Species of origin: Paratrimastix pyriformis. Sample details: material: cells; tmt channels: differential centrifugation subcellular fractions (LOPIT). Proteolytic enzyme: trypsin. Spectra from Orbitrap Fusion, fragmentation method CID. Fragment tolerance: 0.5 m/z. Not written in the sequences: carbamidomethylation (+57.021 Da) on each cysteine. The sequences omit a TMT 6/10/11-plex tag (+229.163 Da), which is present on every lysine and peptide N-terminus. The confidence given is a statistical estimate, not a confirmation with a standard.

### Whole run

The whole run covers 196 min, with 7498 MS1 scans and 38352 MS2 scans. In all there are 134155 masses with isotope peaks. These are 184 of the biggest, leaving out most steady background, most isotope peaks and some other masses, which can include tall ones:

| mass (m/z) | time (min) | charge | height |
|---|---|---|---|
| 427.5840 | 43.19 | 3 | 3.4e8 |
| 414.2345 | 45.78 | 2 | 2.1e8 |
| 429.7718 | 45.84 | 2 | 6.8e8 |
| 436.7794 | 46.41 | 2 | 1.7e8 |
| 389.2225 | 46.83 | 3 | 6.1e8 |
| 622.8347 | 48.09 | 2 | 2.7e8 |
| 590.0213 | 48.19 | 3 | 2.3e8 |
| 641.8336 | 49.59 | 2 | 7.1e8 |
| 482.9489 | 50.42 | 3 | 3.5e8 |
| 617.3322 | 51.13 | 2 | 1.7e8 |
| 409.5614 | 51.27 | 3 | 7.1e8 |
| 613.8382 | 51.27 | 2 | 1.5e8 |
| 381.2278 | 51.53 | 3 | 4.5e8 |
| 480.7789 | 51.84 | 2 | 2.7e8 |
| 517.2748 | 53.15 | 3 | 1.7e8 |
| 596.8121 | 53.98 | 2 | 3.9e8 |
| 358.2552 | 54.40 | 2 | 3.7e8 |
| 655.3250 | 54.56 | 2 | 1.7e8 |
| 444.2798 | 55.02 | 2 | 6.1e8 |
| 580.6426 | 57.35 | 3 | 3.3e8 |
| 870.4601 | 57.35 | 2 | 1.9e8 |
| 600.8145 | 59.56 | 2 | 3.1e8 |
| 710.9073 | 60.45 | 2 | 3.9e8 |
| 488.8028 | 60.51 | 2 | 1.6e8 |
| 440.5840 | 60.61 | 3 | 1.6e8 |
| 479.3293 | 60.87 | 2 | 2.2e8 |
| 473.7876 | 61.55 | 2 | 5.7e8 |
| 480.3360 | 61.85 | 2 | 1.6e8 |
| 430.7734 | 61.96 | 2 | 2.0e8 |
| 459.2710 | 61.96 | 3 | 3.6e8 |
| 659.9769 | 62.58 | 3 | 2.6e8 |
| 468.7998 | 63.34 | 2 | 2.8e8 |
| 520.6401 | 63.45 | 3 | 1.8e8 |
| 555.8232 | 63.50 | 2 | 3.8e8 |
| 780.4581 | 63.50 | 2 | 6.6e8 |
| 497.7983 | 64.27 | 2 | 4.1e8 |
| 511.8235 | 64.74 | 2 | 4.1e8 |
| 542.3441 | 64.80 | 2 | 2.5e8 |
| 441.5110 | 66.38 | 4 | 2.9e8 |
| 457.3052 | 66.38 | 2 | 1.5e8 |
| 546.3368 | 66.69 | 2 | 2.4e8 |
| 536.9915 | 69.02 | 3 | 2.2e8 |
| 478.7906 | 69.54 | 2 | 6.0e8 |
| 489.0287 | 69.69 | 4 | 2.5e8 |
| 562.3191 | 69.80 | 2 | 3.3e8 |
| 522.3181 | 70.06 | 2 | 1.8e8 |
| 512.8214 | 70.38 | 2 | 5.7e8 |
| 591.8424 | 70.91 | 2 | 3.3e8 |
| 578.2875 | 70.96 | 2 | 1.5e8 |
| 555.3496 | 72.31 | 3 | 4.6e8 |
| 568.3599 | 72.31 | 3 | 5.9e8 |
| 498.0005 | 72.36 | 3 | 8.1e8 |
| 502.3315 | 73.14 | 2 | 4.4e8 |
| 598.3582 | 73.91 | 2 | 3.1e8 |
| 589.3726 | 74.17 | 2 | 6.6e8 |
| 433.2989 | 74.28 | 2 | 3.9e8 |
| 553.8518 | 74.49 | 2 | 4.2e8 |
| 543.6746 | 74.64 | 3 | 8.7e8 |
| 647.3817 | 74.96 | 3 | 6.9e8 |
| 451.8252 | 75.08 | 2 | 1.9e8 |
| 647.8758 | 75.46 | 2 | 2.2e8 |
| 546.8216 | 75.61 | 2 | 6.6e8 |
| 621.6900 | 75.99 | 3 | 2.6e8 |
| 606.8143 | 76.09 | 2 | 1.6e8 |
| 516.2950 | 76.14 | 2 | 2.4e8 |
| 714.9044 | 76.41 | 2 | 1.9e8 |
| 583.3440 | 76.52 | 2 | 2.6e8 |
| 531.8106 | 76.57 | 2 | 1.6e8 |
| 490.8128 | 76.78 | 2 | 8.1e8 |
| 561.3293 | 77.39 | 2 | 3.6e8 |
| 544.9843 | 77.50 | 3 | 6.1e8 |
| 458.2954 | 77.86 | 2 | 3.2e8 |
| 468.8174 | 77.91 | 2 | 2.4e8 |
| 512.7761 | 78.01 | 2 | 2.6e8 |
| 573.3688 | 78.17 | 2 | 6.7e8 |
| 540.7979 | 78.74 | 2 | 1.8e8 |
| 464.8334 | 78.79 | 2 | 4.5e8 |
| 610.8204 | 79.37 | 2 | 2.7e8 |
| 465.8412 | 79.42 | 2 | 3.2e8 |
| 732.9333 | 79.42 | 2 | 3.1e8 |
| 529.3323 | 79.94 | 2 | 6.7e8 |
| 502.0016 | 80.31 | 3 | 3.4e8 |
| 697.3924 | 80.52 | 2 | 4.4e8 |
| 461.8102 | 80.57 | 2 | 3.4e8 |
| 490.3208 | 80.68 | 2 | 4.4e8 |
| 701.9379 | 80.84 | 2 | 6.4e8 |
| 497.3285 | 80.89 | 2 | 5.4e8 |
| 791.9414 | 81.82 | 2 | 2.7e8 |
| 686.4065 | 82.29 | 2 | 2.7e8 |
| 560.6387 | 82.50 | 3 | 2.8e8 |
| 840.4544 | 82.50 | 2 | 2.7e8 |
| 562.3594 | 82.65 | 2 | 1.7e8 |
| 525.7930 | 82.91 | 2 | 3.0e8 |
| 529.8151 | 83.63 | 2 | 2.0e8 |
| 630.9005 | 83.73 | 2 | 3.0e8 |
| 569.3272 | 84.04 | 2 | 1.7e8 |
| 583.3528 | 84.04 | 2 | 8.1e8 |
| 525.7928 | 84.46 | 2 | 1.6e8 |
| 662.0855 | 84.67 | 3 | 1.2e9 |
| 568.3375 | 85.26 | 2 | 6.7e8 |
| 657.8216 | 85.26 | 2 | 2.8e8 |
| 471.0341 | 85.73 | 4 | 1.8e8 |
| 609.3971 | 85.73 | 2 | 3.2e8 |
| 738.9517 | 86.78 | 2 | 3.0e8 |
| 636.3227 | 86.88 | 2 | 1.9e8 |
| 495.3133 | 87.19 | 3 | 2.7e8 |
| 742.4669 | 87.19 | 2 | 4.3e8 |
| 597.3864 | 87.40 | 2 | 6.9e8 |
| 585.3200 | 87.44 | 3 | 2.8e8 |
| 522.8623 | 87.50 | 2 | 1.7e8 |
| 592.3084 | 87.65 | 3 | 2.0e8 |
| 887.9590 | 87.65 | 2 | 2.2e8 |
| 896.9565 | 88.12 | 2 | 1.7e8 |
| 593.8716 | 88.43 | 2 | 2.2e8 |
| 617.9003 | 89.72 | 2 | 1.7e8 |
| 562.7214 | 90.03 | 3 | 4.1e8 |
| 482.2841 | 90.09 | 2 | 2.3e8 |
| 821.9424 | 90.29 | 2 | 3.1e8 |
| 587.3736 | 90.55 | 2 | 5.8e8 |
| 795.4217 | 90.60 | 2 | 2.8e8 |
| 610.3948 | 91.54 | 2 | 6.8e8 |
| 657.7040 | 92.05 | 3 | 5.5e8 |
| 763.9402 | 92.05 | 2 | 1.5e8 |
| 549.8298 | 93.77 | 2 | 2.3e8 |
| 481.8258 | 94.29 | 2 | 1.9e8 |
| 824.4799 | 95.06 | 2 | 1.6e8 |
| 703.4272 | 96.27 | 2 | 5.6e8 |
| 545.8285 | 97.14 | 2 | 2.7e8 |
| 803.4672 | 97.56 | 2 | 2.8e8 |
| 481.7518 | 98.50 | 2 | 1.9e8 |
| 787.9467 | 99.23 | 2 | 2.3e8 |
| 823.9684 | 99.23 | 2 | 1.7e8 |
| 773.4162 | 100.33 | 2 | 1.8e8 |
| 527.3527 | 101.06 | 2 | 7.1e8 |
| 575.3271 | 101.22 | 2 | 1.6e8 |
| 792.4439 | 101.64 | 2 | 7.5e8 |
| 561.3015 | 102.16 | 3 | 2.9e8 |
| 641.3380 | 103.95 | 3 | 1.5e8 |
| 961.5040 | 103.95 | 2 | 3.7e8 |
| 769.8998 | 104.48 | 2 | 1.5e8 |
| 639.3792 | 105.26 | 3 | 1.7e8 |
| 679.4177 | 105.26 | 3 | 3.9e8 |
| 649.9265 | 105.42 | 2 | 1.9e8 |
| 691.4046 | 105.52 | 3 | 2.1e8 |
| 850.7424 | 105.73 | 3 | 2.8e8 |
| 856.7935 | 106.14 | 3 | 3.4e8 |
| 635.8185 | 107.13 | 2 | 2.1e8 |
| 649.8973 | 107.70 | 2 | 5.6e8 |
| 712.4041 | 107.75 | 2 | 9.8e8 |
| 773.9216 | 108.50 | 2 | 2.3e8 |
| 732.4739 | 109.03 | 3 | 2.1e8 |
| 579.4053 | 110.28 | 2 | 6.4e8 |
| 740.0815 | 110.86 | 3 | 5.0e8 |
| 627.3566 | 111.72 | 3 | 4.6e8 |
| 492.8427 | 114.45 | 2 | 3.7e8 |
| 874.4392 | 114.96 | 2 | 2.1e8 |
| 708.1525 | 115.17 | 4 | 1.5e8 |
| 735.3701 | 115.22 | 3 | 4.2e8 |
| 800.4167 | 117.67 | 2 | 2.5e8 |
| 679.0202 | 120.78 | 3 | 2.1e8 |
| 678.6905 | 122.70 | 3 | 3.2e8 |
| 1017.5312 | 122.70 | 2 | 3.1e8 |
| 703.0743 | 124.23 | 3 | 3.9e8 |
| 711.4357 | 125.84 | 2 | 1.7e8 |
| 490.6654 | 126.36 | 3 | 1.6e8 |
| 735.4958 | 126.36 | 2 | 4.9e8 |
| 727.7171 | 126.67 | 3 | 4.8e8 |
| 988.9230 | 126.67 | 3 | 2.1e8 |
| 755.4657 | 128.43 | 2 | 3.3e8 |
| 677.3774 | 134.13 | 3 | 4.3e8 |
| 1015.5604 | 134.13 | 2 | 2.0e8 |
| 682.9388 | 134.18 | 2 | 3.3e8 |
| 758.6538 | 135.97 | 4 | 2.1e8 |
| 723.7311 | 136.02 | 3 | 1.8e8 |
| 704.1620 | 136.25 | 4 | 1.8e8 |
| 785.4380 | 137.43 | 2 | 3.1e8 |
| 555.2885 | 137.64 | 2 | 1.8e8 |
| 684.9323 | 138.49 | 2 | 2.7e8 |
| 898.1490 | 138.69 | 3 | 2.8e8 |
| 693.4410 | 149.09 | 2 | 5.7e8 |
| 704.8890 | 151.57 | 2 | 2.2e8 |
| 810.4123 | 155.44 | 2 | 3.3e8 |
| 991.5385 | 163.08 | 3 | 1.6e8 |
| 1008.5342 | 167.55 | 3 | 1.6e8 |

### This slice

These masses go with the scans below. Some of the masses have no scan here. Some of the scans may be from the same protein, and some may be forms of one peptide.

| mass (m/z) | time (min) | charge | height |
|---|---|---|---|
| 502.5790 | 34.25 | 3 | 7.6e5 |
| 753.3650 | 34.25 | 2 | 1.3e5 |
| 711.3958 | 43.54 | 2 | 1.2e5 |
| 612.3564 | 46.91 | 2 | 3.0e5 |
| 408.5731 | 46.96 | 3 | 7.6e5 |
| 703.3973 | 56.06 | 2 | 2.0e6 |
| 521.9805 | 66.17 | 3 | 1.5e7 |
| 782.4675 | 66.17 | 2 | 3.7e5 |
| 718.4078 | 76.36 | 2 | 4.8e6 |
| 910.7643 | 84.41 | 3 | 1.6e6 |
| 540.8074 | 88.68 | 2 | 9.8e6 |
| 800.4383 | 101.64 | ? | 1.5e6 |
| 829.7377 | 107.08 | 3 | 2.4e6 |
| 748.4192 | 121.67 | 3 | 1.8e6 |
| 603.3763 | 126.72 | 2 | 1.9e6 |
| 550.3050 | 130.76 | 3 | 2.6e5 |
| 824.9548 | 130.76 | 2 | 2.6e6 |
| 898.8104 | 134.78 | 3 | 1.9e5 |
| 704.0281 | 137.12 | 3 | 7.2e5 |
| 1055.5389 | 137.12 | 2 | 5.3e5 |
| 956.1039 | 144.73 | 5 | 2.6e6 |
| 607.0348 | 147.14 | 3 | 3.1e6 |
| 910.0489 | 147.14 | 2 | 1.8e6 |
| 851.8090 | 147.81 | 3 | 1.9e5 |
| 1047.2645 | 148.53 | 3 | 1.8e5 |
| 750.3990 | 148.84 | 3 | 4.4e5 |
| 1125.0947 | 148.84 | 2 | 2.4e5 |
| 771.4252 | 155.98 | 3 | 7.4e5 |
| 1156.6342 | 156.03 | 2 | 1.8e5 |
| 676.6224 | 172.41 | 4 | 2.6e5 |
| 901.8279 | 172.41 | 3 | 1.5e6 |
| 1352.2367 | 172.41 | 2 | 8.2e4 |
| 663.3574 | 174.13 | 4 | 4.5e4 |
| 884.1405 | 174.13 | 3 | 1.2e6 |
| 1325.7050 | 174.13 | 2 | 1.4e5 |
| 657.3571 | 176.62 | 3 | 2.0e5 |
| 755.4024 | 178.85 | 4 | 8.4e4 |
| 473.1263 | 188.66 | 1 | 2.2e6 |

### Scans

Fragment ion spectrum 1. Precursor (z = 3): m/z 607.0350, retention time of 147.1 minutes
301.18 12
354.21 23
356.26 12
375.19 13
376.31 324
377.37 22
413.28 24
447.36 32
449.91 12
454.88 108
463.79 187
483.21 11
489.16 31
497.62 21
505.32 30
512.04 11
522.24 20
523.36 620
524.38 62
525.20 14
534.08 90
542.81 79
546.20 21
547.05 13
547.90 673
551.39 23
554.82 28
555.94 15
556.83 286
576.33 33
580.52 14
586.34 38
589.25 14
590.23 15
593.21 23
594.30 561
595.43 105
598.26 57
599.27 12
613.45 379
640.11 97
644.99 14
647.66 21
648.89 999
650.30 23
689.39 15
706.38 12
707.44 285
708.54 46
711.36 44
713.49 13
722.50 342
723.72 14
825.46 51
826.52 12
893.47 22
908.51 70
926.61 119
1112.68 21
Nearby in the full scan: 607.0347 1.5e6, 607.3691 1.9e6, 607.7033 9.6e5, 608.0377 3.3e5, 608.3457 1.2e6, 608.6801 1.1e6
Peak annotations: 354.21 y4²⁺, 376.31 y1, 377.37 y1 M+1, 413.28 b6²⁺, 447.36 y5²⁺, 454.88 b7-H2O²⁺, 463.79 b7²⁺, 497.62 y6²⁺, 505.32 y2-H2O, 523.36 y2, 524.38 y2 M+1, 547.90 b8-H2O²⁺, 554.82 y7²⁺, 556.83 b8²⁺, 576.33 y3-H2O, 594.30 y3, 595.43 y3 M+1, 598.26 b4, 599.27 b4 M+1, 613.45 b9²⁺, 640.11 b10-H2O²⁺, 648.89 b10²⁺, 707.44 y4, 708.54 y4 M+1, 722.50 b11²⁺, 825.46 b6, 826.52 b6 M+1, 893.47 y5, 908.51 b7-H2O, 926.61 b7, 1112.68 b8
Proposed sequence: APTVLNTWLAFK
Chance of being right: 0.99
Competing matches: none
Source protein: Phosphatidylethanolamine N-methyltransferase (PAPYR_4904, A0ABQ8UNN4)

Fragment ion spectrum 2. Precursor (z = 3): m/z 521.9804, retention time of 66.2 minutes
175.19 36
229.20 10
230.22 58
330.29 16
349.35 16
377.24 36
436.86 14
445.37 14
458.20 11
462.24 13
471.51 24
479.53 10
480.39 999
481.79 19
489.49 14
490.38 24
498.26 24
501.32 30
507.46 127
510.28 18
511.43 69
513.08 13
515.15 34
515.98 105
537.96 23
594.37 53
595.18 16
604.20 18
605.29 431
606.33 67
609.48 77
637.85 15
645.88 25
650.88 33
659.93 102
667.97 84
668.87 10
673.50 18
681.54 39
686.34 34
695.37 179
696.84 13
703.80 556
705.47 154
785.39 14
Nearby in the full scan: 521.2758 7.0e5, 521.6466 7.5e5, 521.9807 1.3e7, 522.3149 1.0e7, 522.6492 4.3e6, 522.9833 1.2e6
Peak annotations: 175.19 y1, 377.24 b1, 480.39 y7²⁺, 490.38 b2, 498.26 y5-NH3, 515.15 y5, 515.98 precursor-H2O³⁺, 537.96 y8²⁺, 594.37 y9²⁺, 605.29 b3, 606.33 b3 M+1, 609.48 b7²⁺, 650.88 b8-H2O²⁺, 659.93 b8²⁺, 695.37 b9²⁺
Proposed sequence: FIDSKPATAR
Chance of being right: 0.99
Competing matches: none
Source protein: Phosphatidylethanolamine N-methyltransferase (PAPYR_4904, A0ABQ8UNN4)

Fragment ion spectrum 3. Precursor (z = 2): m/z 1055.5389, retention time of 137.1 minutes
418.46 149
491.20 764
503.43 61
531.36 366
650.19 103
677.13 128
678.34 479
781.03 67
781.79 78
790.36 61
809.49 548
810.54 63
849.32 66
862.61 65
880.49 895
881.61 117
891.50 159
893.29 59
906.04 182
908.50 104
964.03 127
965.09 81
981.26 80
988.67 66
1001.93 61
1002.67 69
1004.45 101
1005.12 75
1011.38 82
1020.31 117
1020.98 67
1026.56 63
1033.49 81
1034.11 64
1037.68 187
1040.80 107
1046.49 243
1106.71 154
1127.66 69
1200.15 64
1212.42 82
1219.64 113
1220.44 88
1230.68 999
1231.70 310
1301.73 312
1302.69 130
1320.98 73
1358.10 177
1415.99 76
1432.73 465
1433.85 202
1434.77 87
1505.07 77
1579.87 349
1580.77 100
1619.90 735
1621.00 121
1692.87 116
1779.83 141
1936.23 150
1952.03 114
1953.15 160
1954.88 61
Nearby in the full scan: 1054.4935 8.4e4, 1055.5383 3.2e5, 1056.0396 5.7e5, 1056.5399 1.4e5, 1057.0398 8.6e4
Peak annotations: 418.46 b2, 491.20 y5, 503.43 a3, 531.36 b3, 678.34 b4, 790.36 y8, 809.49 b5, 810.54 b5 M+1, 862.61 b6-H2O, 880.49 b6, 881.61 b6 M+1, 891.50 y9, 1004.45 y10, 1046.49 precursor-H2O²⁺, 1106.71 b8, 1219.64 b9, 1220.44 b9 M+1, 1230.68 y12, 1231.70 y12 M+1, 1301.73 y13, 1302.69 y13 M+1, 1415.99 b11-H2O, 1432.73 y14, 1433.85 b11, 1434.77 b11 M+1, 1505.07 b12, 1579.87 y15, 1580.77 y15 M+1, 1619.90 b13, 1621.00 b13 M+1, 1692.87 y16, 1779.83 y17
Proposed sequence: TSLFMAPEITLADGGSDR
Chance of being right: 0.99
Competing matches: none
Source protein: Protein kinase domain-containing protein (PAPYR_4638, A0ABQ8UJF3)

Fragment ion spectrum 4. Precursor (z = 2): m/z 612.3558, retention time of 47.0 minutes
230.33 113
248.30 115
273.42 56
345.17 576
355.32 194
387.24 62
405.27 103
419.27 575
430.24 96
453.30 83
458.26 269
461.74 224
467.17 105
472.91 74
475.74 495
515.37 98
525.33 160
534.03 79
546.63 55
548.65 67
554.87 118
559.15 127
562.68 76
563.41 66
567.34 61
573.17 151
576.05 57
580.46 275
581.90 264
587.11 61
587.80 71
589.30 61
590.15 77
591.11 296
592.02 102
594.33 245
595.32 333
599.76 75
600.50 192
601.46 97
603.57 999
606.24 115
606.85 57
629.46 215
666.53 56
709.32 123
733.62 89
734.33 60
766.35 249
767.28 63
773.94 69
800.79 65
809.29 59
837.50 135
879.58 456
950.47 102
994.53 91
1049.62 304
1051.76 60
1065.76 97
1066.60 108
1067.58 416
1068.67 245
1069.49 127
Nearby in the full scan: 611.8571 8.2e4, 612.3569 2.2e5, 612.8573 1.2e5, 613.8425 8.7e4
Peak annotations: 345.17 b1, 355.32 b4²⁺, 387.24 y3, 419.27 b5²⁺, 430.24 a2, 458.26 b2, 475.74 b6²⁺, 515.37 y4, 525.33 b7²⁺, 567.34 a3, 595.32 b3, 603.57 precursor-H2O²⁺, 629.46 y5, 709.32 b4, 766.35 y6, 767.28 y6 M+1, 837.50 b5, 879.58 y7, 950.47 b6, 1049.62 b7
Proposed sequence: DIHNQIVR
Chance of being right: 0.99
Competing matches: none
Source protein: Uncharacterized protein (PAPYR_6627, A0ABQ8UEV8)

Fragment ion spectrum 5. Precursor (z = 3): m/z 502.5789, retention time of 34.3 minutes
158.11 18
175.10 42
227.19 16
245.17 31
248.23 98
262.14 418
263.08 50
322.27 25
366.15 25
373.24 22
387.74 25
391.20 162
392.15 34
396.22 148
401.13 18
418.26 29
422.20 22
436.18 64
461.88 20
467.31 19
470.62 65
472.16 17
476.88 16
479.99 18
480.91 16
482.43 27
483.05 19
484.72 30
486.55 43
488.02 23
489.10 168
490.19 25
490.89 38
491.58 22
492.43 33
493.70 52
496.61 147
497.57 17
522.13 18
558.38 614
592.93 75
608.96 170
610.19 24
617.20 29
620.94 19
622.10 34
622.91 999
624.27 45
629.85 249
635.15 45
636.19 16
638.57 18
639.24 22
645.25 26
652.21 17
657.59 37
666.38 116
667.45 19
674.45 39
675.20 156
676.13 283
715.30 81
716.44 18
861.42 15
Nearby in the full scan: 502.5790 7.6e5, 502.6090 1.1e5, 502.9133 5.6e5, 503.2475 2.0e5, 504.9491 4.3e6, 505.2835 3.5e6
Peak annotations: 175.10 y1, 262.14 y2, 373.24 y3-H2O, 391.20 y3, 392.15 y3 M+1, 396.22 y6²⁺, 418.26 b2, 436.18 b6²⁺, 489.10 b3 or y4-NH3, 496.61 precursor-H2O³⁺, 558.38 b8²⁺, 617.20 y5-H2O, 622.91 b9²⁺, 635.15 y5, 636.19 y5 M+1, 666.38 b10²⁺, 715.30 b5, 716.44 b5 M+1
Proposed sequence: GMAPEREDESR
Chance of being right: 0.99
Competing matches: none
Source protein: Uncharacterized protein (PAPYR_11362, A0ABQ8U6G3)

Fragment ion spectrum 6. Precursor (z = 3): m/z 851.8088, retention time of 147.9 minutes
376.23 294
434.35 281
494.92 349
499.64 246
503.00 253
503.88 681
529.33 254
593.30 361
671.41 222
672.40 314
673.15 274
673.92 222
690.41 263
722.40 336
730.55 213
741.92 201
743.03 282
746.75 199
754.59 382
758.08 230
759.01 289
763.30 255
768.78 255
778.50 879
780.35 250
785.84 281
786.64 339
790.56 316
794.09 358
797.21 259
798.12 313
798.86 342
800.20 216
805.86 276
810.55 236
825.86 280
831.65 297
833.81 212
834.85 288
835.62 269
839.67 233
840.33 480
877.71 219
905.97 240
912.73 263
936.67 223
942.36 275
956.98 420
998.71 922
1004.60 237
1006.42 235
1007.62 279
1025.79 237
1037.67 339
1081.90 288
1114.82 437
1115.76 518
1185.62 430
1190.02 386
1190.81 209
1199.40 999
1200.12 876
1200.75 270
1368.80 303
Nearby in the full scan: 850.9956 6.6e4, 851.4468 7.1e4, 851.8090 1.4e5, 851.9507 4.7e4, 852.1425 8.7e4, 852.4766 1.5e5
Peak annotations: 529.33 b3, 593.30 y11²⁺, 778.50 y14²⁺, 834.85 y15²⁺, 998.71 b8, 1185.62 y11, 1190.02 b21²⁺, 1368.80 b11
Proposed sequence: TVVPTGTLPLCPCLAASLAQVR
Chance of being right: 0.60
Competing matches: none
Source protein: Uncharacterized protein (PAPYR_9412, A0ABQ8U8H8), if the peptide is right

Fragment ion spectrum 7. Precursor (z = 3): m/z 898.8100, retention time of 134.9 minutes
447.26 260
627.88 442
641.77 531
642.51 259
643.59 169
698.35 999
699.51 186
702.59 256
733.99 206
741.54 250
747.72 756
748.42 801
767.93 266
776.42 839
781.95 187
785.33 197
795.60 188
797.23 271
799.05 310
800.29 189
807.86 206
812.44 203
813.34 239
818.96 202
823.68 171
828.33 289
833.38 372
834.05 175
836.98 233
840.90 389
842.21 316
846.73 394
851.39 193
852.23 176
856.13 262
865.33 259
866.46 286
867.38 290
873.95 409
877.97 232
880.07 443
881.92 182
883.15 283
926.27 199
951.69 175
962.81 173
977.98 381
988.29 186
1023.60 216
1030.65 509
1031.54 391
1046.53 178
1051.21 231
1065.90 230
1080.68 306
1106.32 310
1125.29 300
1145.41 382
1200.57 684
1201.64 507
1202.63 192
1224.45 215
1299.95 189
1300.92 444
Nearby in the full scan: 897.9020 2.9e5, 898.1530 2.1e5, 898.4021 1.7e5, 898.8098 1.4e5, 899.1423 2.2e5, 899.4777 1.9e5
Peak annotations: 447.26 y2, 641.77 b9²⁺, 698.35 b10²⁺, 741.54 y4, 747.72 b11²⁺, 776.42 b12²⁺, 833.38 y12²⁺ or b13²⁺, 977.98 b15²⁺, 1030.65 y6 or b7, 1051.21 b16²⁺, 1145.41 b8, 1200.57 y8, 1201.64 y8 M+1
Proposed sequence: TTVWAQNDHLVGICEFFAK
Chance of being right: 0.99
Competing matches: none
Source protein: Uncharacterized protein (PAPYR_6627, A0ABQ8UEV8)

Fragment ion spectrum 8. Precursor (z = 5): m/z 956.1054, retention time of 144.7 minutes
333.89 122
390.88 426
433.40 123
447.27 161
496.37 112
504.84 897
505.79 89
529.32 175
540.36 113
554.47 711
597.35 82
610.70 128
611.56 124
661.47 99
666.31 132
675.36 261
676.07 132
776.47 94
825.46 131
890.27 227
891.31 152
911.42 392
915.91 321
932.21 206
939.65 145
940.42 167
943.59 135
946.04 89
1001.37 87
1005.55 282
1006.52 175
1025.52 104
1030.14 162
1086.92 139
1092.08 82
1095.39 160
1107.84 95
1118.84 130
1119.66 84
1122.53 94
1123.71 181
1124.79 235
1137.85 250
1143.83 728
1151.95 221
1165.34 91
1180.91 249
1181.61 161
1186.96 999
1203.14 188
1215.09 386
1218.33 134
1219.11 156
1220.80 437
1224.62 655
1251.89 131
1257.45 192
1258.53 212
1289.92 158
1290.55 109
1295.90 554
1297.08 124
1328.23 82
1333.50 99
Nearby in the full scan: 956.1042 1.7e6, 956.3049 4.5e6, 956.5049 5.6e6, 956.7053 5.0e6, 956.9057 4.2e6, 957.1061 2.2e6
Peak annotations: no assignments
Proposed sequence: unknown

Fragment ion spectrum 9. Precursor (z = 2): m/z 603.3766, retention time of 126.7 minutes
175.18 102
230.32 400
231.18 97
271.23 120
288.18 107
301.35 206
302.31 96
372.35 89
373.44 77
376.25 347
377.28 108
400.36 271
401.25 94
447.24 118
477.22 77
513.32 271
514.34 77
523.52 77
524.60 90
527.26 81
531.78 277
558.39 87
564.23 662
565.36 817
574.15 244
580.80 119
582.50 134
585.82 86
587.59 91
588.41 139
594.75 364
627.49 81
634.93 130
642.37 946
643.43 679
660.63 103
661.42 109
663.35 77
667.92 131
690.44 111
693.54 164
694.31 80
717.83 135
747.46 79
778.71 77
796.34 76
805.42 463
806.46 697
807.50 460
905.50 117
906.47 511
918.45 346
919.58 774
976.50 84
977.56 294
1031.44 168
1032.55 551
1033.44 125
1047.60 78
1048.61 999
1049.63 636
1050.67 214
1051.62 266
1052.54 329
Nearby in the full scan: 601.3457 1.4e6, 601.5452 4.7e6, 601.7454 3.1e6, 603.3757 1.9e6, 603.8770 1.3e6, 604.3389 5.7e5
Peak annotations: 175.18 y1, 271.23 y2-NH3, 288.18 y2, 372.35 a2, 400.36 b2, 401.25 y3, 513.32 b3, 514.34 b3 M+1, 564.23 y4, 594.75 precursor-H2O²⁺, 642.37 b4, 805.42 b5, 806.46 y6, 807.50 y6 M+1, 905.50 y7, 918.45 b6
Proposed sequence: AVLEYILR
Chance of being right: 0.99
Competing matches: none
Source protein: Uncharacterized protein (PAPYR_6281, A0ABQ8UFH6)

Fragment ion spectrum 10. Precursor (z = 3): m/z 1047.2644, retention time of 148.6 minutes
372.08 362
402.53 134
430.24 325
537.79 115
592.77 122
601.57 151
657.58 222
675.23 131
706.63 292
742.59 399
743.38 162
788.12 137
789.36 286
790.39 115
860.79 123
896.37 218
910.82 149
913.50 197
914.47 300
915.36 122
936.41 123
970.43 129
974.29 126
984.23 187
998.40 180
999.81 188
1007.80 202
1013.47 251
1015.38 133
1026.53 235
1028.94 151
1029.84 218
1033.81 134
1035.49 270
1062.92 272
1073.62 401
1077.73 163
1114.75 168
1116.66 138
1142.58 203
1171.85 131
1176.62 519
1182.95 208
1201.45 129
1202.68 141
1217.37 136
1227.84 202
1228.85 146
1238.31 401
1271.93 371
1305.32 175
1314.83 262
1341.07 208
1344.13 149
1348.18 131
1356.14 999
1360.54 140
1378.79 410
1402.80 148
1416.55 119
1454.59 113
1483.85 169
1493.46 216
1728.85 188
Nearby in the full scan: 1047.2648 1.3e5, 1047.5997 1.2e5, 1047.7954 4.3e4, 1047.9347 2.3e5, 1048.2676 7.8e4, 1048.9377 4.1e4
Peak annotations: 372.08 y4²⁺, 430.24 b2, 706.63 y11²⁺, 742.59 y4, 789.36 b5, 790.39 b5 M+1, 913.50 y15²⁺, 914.47 y6, 915.36 y6 M+1, 970.43 y16²⁺, 1013.47 b17²⁺ or y7, 1073.62 b8, 1114.75 y8, 1142.58 b20²⁺, 1176.62 y20²⁺, 1227.84 y9, 1228.85 y9 M+1, 1314.83 b10, 1341.07 y10, 1356.14 y23²⁺, 1728.85 b14
Proposed sequence: TVPFDANVQILEGDALITVGDKPIR
Chance of being right: 0.99
Competing matches: none
Source protein: Cytoplasmic dynein 2 heavy chain 1 (PAPYR_7168, A0ABQ8UDJ7)

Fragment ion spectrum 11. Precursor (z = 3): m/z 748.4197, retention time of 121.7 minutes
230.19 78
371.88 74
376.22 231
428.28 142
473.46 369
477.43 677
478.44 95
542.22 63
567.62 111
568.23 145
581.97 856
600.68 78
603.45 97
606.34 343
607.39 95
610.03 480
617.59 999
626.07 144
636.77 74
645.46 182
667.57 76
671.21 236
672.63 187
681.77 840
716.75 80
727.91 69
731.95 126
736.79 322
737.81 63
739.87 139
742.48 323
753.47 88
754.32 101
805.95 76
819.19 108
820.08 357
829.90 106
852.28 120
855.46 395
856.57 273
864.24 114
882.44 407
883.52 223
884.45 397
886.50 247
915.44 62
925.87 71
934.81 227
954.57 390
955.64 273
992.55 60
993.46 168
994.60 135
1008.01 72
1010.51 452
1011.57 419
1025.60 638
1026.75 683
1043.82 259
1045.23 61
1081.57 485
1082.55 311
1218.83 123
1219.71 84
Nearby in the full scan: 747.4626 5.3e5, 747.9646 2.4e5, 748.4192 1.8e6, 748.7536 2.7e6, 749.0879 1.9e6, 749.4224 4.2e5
Peak annotations: 371.88 b5²⁺, 376.22 y1, 428.28 b6²⁺, 477.43 y2, 478.44 y2 M+1, 542.22 b3, 568.23 y13³⁺, 581.97 b9²⁺, 606.34 y3, 607.39 y3 M+1, 610.03 y8²⁺, 617.59 b10²⁺, 645.46 y9²⁺, 681.77 b11²⁺, 753.47 y4, 855.46 b6, 856.57 b6 M+1, 882.44 y5, 883.52 y5 M+1, 884.45 b14²⁺, 934.81 b15²⁺, 954.57 b7, 955.64 b7 M+1, 992.55 y6-H2O, 993.46 y6-NH3, 994.60 y6-NH3 M+1, 1010.51 y6, 1025.60 b8, 1081.57 y7, 1082.55 y7 M+1
Proposed sequence: AQLEALVAHAQEFETK
Chance of being right: 0.99
Competing matches: none
Source protein: Uncharacterized protein (PAPYR_6281, A0ABQ8UFH6)

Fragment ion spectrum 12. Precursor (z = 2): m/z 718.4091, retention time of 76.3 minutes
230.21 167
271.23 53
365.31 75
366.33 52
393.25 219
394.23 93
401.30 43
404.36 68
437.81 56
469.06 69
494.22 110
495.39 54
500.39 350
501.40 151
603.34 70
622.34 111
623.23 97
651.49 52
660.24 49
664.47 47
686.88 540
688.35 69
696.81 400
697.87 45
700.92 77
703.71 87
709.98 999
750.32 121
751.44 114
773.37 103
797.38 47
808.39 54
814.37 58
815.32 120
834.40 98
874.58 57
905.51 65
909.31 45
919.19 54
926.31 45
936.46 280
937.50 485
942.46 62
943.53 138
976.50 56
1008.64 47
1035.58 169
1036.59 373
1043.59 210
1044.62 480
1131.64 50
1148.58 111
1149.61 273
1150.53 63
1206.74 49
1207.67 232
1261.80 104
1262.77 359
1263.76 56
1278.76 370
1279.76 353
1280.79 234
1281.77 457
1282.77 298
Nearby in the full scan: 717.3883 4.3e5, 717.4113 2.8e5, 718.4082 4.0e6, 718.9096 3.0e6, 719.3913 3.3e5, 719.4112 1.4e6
Peak annotations: 271.23 y2-NH3, 365.31 a1, 393.25 b1, 401.30 y3, 494.22 b2, 500.39 y4, 501.40 y4 M+1, 622.34 b3, 750.32 b4, 797.38 y7-NH3, 814.37 y7, 936.46 b6, 942.46 y8, 1035.58 b7, 1043.59 y9, 1131.64 b8-NH3, 1148.58 b8, 1261.80 b9
Proposed sequence: YTQQGEVILR
Chance of being right: 0.99
Competing matches: none
Source protein: PH domain-containing protein (PAPYR_9573, A0ABQ8UC73)

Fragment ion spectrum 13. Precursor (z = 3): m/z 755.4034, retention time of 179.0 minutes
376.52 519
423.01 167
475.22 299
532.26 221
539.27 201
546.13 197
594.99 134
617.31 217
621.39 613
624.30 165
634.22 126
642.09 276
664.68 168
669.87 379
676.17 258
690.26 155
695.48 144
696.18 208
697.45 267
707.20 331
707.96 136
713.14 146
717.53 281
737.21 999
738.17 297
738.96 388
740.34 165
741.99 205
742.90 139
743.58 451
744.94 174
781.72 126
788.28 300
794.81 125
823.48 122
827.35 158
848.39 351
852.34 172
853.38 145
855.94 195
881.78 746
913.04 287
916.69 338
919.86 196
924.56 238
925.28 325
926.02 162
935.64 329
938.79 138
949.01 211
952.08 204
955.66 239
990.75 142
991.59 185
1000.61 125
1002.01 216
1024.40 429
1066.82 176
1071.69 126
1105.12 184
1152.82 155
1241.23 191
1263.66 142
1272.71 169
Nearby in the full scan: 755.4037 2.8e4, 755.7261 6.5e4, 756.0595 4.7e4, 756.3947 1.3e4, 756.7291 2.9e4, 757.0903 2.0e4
Peak annotations: no assignments
Proposed sequence: not identified

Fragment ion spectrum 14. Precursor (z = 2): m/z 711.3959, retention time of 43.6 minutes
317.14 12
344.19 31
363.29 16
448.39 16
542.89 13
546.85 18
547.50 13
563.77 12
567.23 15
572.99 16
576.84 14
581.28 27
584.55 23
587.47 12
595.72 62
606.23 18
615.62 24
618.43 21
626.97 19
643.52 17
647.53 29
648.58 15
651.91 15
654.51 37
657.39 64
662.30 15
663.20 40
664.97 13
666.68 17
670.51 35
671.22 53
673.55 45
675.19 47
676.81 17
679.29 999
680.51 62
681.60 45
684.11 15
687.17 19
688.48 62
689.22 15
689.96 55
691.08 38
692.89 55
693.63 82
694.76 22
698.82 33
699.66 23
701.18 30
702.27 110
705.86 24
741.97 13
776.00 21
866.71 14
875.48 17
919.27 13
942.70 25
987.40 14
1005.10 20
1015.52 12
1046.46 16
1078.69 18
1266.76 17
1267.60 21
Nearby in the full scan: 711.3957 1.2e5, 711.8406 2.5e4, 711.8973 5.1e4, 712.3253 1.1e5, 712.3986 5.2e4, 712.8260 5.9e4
Peak annotations: 344.19 b1, 670.51 y4-H2O, 688.48 y4, 702.27 precursor-H2O²⁺
Proposed sequence: NAM(ox)ATPTNK
Chance of being right: 0.90
Competing matches: none
Source protein: Ubiquitin-conjugating enzyme (PAPYR_10118, A0ABQ8UAI9)

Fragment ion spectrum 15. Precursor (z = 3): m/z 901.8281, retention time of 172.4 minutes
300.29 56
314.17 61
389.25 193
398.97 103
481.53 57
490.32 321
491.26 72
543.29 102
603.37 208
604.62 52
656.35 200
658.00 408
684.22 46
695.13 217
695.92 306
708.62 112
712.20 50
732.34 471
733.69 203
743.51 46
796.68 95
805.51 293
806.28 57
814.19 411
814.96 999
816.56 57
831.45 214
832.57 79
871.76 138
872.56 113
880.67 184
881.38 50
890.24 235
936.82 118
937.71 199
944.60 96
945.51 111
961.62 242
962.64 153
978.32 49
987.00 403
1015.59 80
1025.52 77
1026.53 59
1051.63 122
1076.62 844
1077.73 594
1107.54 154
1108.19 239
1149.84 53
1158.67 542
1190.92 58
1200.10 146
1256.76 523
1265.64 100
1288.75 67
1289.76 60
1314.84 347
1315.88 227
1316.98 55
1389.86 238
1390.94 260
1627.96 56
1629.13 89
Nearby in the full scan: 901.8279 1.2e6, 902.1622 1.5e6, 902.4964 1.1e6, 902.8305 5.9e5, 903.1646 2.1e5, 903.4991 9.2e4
Peak annotations: 389.25 y3, 481.53 b7²⁺, 490.32 y4, 491.26 y4 M+1, 543.29 b3, 603.37 y5, 656.35 b4, 658.00 y12²⁺, 708.62 y13²⁺, 732.34 y6, 743.51 b5, 805.51 y15-H2O²⁺, 814.19 y15²⁺, 831.45 y7, 832.57 y7 M+1, 871.76 y16²⁺ or b15-H2O²⁺, 880.67 b15²⁺, 944.60 y8, 945.51 y17²⁺, 961.62 b7, 962.64 b7 M+1, 987.00 b17²⁺, 1015.59 y9, 1076.62 b8, 1077.73 b8 M+1, 1107.54 b19²⁺, 1265.64 b22²⁺, 1288.75 b10, 1289.76 b10 M+1, 1314.84 y12, 1315.88 y12 M+1, 1389.86 b11, 1627.96 y15
Proposed sequence: TLVISAFDPDTPSDALVEITTLR
Chance of being right: 0.99
Competing matches: none
Source protein: Uncharacterized protein (PAPYR_13461, A0ABQ8U3P3)

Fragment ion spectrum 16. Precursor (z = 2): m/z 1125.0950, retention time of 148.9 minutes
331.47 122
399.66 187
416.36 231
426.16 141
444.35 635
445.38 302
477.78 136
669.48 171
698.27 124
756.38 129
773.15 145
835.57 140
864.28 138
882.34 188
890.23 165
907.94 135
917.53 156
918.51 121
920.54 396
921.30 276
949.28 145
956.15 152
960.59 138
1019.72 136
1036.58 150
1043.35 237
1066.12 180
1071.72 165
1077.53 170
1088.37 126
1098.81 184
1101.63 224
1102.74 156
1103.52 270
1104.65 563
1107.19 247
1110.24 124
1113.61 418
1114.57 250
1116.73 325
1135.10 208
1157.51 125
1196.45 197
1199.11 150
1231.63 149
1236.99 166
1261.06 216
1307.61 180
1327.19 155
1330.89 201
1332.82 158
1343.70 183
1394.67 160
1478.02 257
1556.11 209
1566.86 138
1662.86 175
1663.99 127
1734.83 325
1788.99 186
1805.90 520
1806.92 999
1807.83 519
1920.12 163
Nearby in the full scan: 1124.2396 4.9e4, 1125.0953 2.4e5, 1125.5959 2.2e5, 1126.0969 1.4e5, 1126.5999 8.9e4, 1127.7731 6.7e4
Peak annotations: 331.47 b1, 416.36 a2, 426.16 b2-H2O, 444.35 b2, 669.48 b4, 756.38 y6-NH3, 917.53 b6, 920.54 y7, 1101.63 b8-H2O, 1102.74 b8-H2O M+1, 1113.61 y9-NH3, 1114.57 y9-NH3 M+1, 1231.63 y10, 1332.82 y11, 1662.86 b12, 1663.99 b12 M+1, 1788.99 y15-NH3, 1805.90 y15
Proposed sequence: TLPQTFTTPIFWAPEDR
Chance of being right: 0.99
Competing matches: none
Source protein: Cobalamin biosynthesis protein CobT (PAPYR_335, A0ABQ8UVF1)

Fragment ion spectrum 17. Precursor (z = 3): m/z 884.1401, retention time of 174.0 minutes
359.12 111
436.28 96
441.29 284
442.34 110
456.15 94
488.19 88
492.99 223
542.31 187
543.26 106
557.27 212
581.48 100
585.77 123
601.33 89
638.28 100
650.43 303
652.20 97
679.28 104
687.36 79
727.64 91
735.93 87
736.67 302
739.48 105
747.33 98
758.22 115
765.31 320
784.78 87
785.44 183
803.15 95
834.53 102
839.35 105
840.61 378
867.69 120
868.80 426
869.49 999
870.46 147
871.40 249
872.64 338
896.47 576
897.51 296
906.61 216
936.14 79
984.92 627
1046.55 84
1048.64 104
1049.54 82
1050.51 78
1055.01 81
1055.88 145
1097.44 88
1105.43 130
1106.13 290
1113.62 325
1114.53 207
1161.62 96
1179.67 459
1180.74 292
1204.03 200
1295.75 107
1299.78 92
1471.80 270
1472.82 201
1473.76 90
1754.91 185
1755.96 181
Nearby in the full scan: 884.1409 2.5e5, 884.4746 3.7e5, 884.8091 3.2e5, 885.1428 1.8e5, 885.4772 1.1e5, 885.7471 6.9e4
Peak annotations: 436.28 b7²⁺, 441.29 y4, 442.34 y4 M+1, 492.99 b8²⁺, 542.31 y5, 557.27 b9²⁺, 650.43 b11²⁺, 679.28 b12²⁺, 687.36 b5, 736.67 b13²⁺, 784.78 b14²⁺, 839.35 y8, 868.80 b16-H2O²⁺, 871.40 b7, 896.47 y9, 897.51 y9 M+1, 906.61 b17²⁺, 1055.01 b20²⁺, 1105.43 b21²⁺, 1113.62 b9, 1114.53 b9 M+1, 1161.62 y12-H2O, 1179.67 y12, 1180.74 y12 M+1, 1204.03 b23²⁺, 1299.78 b11, 1471.80 b13, 1472.82 b13 M+1, 1754.91 b16, 1755.96 b16 M+1
Proposed sequence: ALTGDALLEGEGDPSVGPAETPVLL
Chance of being right: 0.90
Competing matches: none
Source protein: Phosphatidylethanolamine N-methyltransferase (PAPYR_4904, A0ABQ8UNN4)

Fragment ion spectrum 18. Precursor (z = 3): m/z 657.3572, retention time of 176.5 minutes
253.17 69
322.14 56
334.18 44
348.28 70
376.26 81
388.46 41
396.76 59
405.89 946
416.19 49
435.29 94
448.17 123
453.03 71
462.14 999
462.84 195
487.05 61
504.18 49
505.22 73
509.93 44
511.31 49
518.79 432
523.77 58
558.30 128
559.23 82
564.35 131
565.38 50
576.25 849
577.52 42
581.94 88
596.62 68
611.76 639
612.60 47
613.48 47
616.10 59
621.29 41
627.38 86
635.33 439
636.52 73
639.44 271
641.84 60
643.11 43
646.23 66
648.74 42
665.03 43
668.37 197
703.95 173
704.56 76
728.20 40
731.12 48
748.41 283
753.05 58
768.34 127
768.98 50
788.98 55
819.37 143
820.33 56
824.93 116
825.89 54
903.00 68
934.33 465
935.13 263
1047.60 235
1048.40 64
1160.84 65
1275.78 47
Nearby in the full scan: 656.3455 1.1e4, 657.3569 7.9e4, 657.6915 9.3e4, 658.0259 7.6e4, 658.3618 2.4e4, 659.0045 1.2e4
Peak annotations: 322.14 y2, 348.28 b5²⁺, 405.89 b6²⁺, 416.19 b2, 435.29 y3, 462.14 b7²⁺, 518.79 b8²⁺, 558.30 b4, 564.35 y4, 565.38 y4 M+1, 576.25 b9²⁺, 611.76 b10²⁺, 635.33 y5, 636.52 y5 M+1, 668.37 b11²⁺, 703.95 b12²⁺, 748.41 y6, 768.34 b13²⁺, 819.37 y7, 820.33 y7 M+1, 824.93 b14²⁺, 934.33 y8, 935.13 y8 M+1, 1047.60 y9, 1048.40 y9 M+1, 1275.78 y11
Proposed sequence: DAAAHDLIDALAELFR
Chance of being right: 0.99
Competing matches: none
Source protein: Protein kinase domain-containing protein (PAPYR_4638, A0ABQ8UJF3)

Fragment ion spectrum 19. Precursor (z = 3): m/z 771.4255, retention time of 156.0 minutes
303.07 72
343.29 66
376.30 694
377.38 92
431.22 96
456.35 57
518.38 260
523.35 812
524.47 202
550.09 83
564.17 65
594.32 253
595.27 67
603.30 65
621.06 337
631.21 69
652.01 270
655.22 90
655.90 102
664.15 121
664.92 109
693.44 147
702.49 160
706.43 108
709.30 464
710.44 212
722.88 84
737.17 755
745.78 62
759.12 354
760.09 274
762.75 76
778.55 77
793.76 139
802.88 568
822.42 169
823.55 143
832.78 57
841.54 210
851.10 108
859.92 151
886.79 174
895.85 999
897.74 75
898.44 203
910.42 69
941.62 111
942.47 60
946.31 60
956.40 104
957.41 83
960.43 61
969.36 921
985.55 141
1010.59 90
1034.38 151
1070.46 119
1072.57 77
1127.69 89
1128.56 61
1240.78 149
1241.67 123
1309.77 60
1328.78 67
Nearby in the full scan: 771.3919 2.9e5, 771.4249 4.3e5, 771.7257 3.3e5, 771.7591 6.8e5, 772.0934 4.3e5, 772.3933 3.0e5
Peak annotations: 343.29 b1, 376.30 y1, 377.38 y1 M+1, 456.35 b2, 523.35 y2, 524.47 y2 M+1, 564.17 b9²⁺, 594.32 y3, 595.27 y3 M+1, 621.06 b10²⁺, 706.43 b4, 709.30 y4, 710.44 y4 M+1, 737.17 b12-H2O²⁺, 745.78 b12²⁺, 802.88 b13²⁺, 822.42 y5, 851.10 b14-H2O²⁺, 859.92 b14²⁺, 895.85 b15²⁺, 956.40 b6, 969.36 b16²⁺, 985.55 y6, 1070.46 b8, 1072.57 y7, 1127.69 b9, 1128.56 b9 M+1, 1240.78 b10, 1241.67 b10 M+1, 1309.77 b11-H2O
Proposed sequence: LLSYSYGGGLSYLDAFK
Chance of being right: 0.99
Competing matches: none
Source protein: PH domain-containing protein (PAPYR_9573, A0ABQ8UC73)

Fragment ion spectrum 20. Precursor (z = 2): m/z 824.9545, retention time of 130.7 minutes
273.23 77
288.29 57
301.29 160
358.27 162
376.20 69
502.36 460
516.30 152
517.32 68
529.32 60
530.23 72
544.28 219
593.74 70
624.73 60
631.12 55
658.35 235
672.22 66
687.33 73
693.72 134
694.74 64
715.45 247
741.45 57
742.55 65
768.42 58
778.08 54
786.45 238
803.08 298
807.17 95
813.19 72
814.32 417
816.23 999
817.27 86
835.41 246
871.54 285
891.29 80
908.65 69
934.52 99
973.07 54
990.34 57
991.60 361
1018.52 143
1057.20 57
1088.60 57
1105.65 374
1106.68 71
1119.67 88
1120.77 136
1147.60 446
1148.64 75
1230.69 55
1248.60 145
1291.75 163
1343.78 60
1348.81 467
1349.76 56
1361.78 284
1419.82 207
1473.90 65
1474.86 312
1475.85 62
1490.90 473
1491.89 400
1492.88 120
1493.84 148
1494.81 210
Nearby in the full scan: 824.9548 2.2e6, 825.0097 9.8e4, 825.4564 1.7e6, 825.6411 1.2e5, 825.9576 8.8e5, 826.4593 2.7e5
Peak annotations: 273.23 a1, 288.29 y2, 301.29 b1, 358.27 b2, 502.36 y4, 516.30 a3, 544.28 b3, 658.35 b4, 687.33 a5, 715.45 b5, 786.45 a6, 814.32 b6, 816.23 precursor-H2O²⁺, 835.41 y7, 871.54 b7, 934.52 y8, 991.60 y9, 1018.52 b8, 1088.60 y10-NH3, 1105.65 y10, 1106.68 y10 M+1, 1119.67 a9, 1147.60 b9, 1148.64 b9 M+1, 1230.69 b10-H2O, 1248.60 b10, 1291.75 y11, 1343.78 b11-H2O, 1348.81 y12, 1349.76 y12 M+1, 1361.78 b11, 1474.86 b12, 1475.85 b12 M+1
Proposed sequence: AGWNGVGFETLLR
Chance of being right: 0.99
Competing matches: none
Source protein: Uncharacterized protein (PAPYR_9567, A0ABQ8U828)

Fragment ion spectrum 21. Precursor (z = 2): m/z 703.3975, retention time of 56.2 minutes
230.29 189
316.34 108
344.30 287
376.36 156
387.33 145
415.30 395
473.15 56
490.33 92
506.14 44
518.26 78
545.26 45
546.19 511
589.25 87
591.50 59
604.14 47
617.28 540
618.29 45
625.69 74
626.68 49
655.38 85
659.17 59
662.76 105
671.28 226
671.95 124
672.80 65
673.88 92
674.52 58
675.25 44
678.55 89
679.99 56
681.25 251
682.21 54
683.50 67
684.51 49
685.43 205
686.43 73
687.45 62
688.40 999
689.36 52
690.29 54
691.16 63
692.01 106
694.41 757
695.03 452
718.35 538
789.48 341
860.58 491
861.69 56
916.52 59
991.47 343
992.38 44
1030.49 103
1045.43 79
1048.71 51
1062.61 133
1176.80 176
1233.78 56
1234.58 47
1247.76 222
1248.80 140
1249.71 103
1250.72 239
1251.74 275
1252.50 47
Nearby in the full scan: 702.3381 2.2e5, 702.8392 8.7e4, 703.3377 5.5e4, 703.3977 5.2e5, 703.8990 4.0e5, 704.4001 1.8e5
Peak annotations: 316.34 a1, 344.30 b1, 376.36 y1, 387.33 a2, 415.30 b2, 490.33 y2, 518.26 a3, 546.19 b3, 589.25 a4, 591.50 y3, 617.28 b4, 618.29 b4 M+1, 688.40 y4, 689.36 y4 M+1, 694.41 precursor-H2O²⁺, 718.35 b5, 789.48 y5, 860.58 y6, 861.69 y6 M+1, 916.52 b7, 991.47 y7, 992.38 y7 M+1, 1030.49 b8, 1045.43 y8-NH3, 1062.61 y8
Proposed sequence: NAMATPTNK
Chance of being right: 0.99
Competing matches: none
Source protein: Ubiquitin-conjugating enzyme (PAPYR_10118, A0ABQ8UAI9)

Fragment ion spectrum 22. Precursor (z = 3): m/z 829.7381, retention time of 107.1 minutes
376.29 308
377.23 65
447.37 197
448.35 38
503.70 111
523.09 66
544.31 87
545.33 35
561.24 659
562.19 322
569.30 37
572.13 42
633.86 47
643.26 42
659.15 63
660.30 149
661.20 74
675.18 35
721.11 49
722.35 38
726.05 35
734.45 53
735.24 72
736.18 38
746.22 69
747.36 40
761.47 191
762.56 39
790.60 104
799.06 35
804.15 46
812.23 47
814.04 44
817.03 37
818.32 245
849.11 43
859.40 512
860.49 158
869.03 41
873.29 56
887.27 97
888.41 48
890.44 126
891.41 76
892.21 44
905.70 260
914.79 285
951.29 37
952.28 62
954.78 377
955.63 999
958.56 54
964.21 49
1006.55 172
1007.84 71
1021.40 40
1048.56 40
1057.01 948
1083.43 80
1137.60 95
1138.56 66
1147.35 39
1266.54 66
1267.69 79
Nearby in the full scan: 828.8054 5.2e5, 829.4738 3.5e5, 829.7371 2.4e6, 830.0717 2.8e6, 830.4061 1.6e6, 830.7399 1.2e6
Peak annotations: no assignments
Proposed sequence: no reliable match

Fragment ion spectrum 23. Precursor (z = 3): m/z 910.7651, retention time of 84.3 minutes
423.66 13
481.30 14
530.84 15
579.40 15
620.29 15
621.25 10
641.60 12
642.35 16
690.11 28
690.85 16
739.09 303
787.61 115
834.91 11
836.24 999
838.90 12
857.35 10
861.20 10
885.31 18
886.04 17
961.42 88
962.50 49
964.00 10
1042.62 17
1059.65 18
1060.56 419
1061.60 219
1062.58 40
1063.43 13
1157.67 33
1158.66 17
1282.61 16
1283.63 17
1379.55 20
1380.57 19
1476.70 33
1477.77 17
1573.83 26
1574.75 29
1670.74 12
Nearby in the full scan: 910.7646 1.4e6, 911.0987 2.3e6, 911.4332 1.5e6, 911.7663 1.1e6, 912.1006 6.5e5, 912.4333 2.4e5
Peak annotations: 690.11 y11²⁺, 739.09 y12²⁺, 787.61 y13²⁺, 836.24 y14²⁺, 961.42 b7, 962.50 b7 M+1, 1060.56 b8, 1061.60 b8 M+1, 1157.67 b9, 1158.66 b9 M+1, 1476.70 y12, 1477.77 y12 M+1, 1573.83 y13, 1574.75 y13 M+1, 1670.74 y14
Proposed sequence: IYGGPEDVPPPPPPCACPCHQR
Chance of being right: 0.90
Competing matches: none
Source protein: Phosphatidylethanolamine N-methyltransferase (PAPYR_4904, A0ABQ8UNN4)

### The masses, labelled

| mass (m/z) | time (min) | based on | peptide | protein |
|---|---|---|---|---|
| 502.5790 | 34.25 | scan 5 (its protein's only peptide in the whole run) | GMAPEREDESR | Uncharacterized protein (A0ABQ8U6G3) (rests on one peptide) |
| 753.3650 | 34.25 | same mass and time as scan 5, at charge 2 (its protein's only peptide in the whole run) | GMAPEREDESR | Uncharacterized protein (A0ABQ8U6G3) (rests on one peptide) |
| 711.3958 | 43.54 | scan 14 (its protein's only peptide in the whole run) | NAM(ox)ATPTNK | Ubiquitin-conjugating enzyme (A0ABQ8UAI9) (rests on one peptide) |
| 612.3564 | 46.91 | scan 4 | DIHNQIVR | Uncharacterized protein (A0ABQ8UEV8) |
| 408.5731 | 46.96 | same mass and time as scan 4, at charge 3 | DIHNQIVR | Uncharacterized protein (A0ABQ8UEV8) |
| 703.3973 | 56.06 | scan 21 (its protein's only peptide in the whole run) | NAMATPTNK | Ubiquitin-conjugating enzyme (A0ABQ8UAI9) (rests on one peptide) |
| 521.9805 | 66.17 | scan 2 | FIDSKPATAR | Phosphatidylethanolamine N-methyltransferase (A0ABQ8UNN4) |
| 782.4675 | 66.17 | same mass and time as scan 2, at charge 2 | FIDSKPATAR | Phosphatidylethanolamine N-methyltransferase (A0ABQ8UNN4) |
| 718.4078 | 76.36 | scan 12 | YTQQGEVILR | PH domain-containing protein (A0ABQ8UC73) |
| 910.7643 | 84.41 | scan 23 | IYGGPEDVPPPPPPCACPCHQR | Phosphatidylethanolamine N-methyltransferase (A0ABQ8UNN4) |
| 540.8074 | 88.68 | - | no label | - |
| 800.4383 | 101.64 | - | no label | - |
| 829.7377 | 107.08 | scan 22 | no label | - |
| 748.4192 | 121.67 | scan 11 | AQLEALVAHAQEFETK | Uncharacterized protein (A0ABQ8UFH6) |
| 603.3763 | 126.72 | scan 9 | AVLEYILR | Uncharacterized protein (A0ABQ8UFH6) |
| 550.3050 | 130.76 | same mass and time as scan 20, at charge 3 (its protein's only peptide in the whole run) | AGWNGVGFETLLR | Uncharacterized protein (A0ABQ8U828) (rests on one peptide) |
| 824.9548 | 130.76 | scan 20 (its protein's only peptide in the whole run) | AGWNGVGFETLLR | Uncharacterized protein (A0ABQ8U828) (rests on one peptide) |
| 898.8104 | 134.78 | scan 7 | TTVWAQNDHLVGICEFFAK | Uncharacterized protein (A0ABQ8UEV8) |
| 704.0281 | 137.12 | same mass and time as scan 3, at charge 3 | TSLFMAPEITLADGGSDR | Protein kinase domain-containing protein (A0ABQ8UJF3) |
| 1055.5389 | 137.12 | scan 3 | TSLFMAPEITLADGGSDR | Protein kinase domain-containing protein (A0ABQ8UJF3) |
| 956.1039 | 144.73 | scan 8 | no label | - |
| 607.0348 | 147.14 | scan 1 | APTVLNTWLAFK | Phosphatidylethanolamine N-methyltransferase (A0ABQ8UNN4) |
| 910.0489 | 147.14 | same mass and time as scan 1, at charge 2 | APTVLNTWLAFK | Phosphatidylethanolamine N-methyltransferase (A0ABQ8UNN4) |
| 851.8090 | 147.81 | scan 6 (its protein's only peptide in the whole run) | TVVPTGTLPLCPCLAASLAQVR (uncertain) | Uncharacterized protein (A0ABQ8U8H8), if the peptide is right (rests on one peptide) |
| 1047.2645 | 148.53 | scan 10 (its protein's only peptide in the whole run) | TVPFDANVQILEGDALITVGDKPIR | Cytoplasmic dynein 2 heavy chain 1 (A0ABQ8UDJ7) (rests on one peptide) |
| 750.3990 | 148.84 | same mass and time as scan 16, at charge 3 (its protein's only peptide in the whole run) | TLPQTFTTPIFWAPEDR | Cobalamin biosynthesis protein CobT (A0ABQ8UVF1) (rests on one peptide) |
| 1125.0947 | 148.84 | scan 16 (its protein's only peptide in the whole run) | TLPQTFTTPIFWAPEDR | Cobalamin biosynthesis protein CobT (A0ABQ8UVF1) (rests on one peptide) |
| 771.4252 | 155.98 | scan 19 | LLSYSYGGGLSYLDAFK | PH domain-containing protein (A0ABQ8UC73) |
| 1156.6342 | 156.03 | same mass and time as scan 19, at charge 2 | LLSYSYGGGLSYLDAFK | PH domain-containing protein (A0ABQ8UC73) |
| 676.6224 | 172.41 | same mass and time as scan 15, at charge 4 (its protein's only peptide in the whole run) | TLVISAFDPDTPSDALVEITTLR | Uncharacterized protein (A0ABQ8U3P3) (rests on one peptide) |
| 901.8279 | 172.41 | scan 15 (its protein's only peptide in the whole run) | TLVISAFDPDTPSDALVEITTLR | Uncharacterized protein (A0ABQ8U3P3) (rests on one peptide) |
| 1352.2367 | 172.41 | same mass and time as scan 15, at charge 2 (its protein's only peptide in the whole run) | TLVISAFDPDTPSDALVEITTLR | Uncharacterized protein (A0ABQ8U3P3) (rests on one peptide) |
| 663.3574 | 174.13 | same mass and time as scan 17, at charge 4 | ALTGDALLEGEGDPSVGPAETPVLL | Phosphatidylethanolamine N-methyltransferase (A0ABQ8UNN4) |
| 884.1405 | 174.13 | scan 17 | ALTGDALLEGEGDPSVGPAETPVLL | Phosphatidylethanolamine N-methyltransferase (A0ABQ8UNN4) |
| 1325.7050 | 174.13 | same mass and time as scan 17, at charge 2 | ALTGDALLEGEGDPSVGPAETPVLL | Phosphatidylethanolamine N-methyltransferase (A0ABQ8UNN4) |
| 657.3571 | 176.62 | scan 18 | DAAAHDLIDALAELFR | Protein kinase domain-containing protein (A0ABQ8UJF3) |
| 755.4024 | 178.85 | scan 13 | no label | - |
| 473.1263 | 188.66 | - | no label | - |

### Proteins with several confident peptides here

- Scans 1, 2, 17 and 23: 4 peptides of Phosphatidylethanolamine N-methyltransferase (PAPYR_4904, A0ABQ8UNN4). These scans cover residues 131-142, 270-301 and 464-488 of its 792 residues.
- Scans 3 and 18: 2 peptides of Protein kinase domain-containing protein (PAPYR_4638, A0ABQ8UJF3). These scans cover residues 564-579 and 620-637 of its 753 residues.
- Scans 4 and 7: 2 peptides of Uncharacterized protein (PAPYR_6627, A0ABQ8UEV8). These scans cover residues 22-29 and 71-89 of its 269 residues.
- Scans 9 and 11: 2 peptides of Uncharacterized protein (PAPYR_6281, A0ABQ8UFH6). These scans cover residues 48-63 and 799-806 of its 809 residues.
- Scans 12 and 19: 2 peptides of PH domain-containing protein (PAPYR_9573, A0ABQ8UC73). These scans cover residues 1338-1347 and 1381-1397 of its 1641 residues.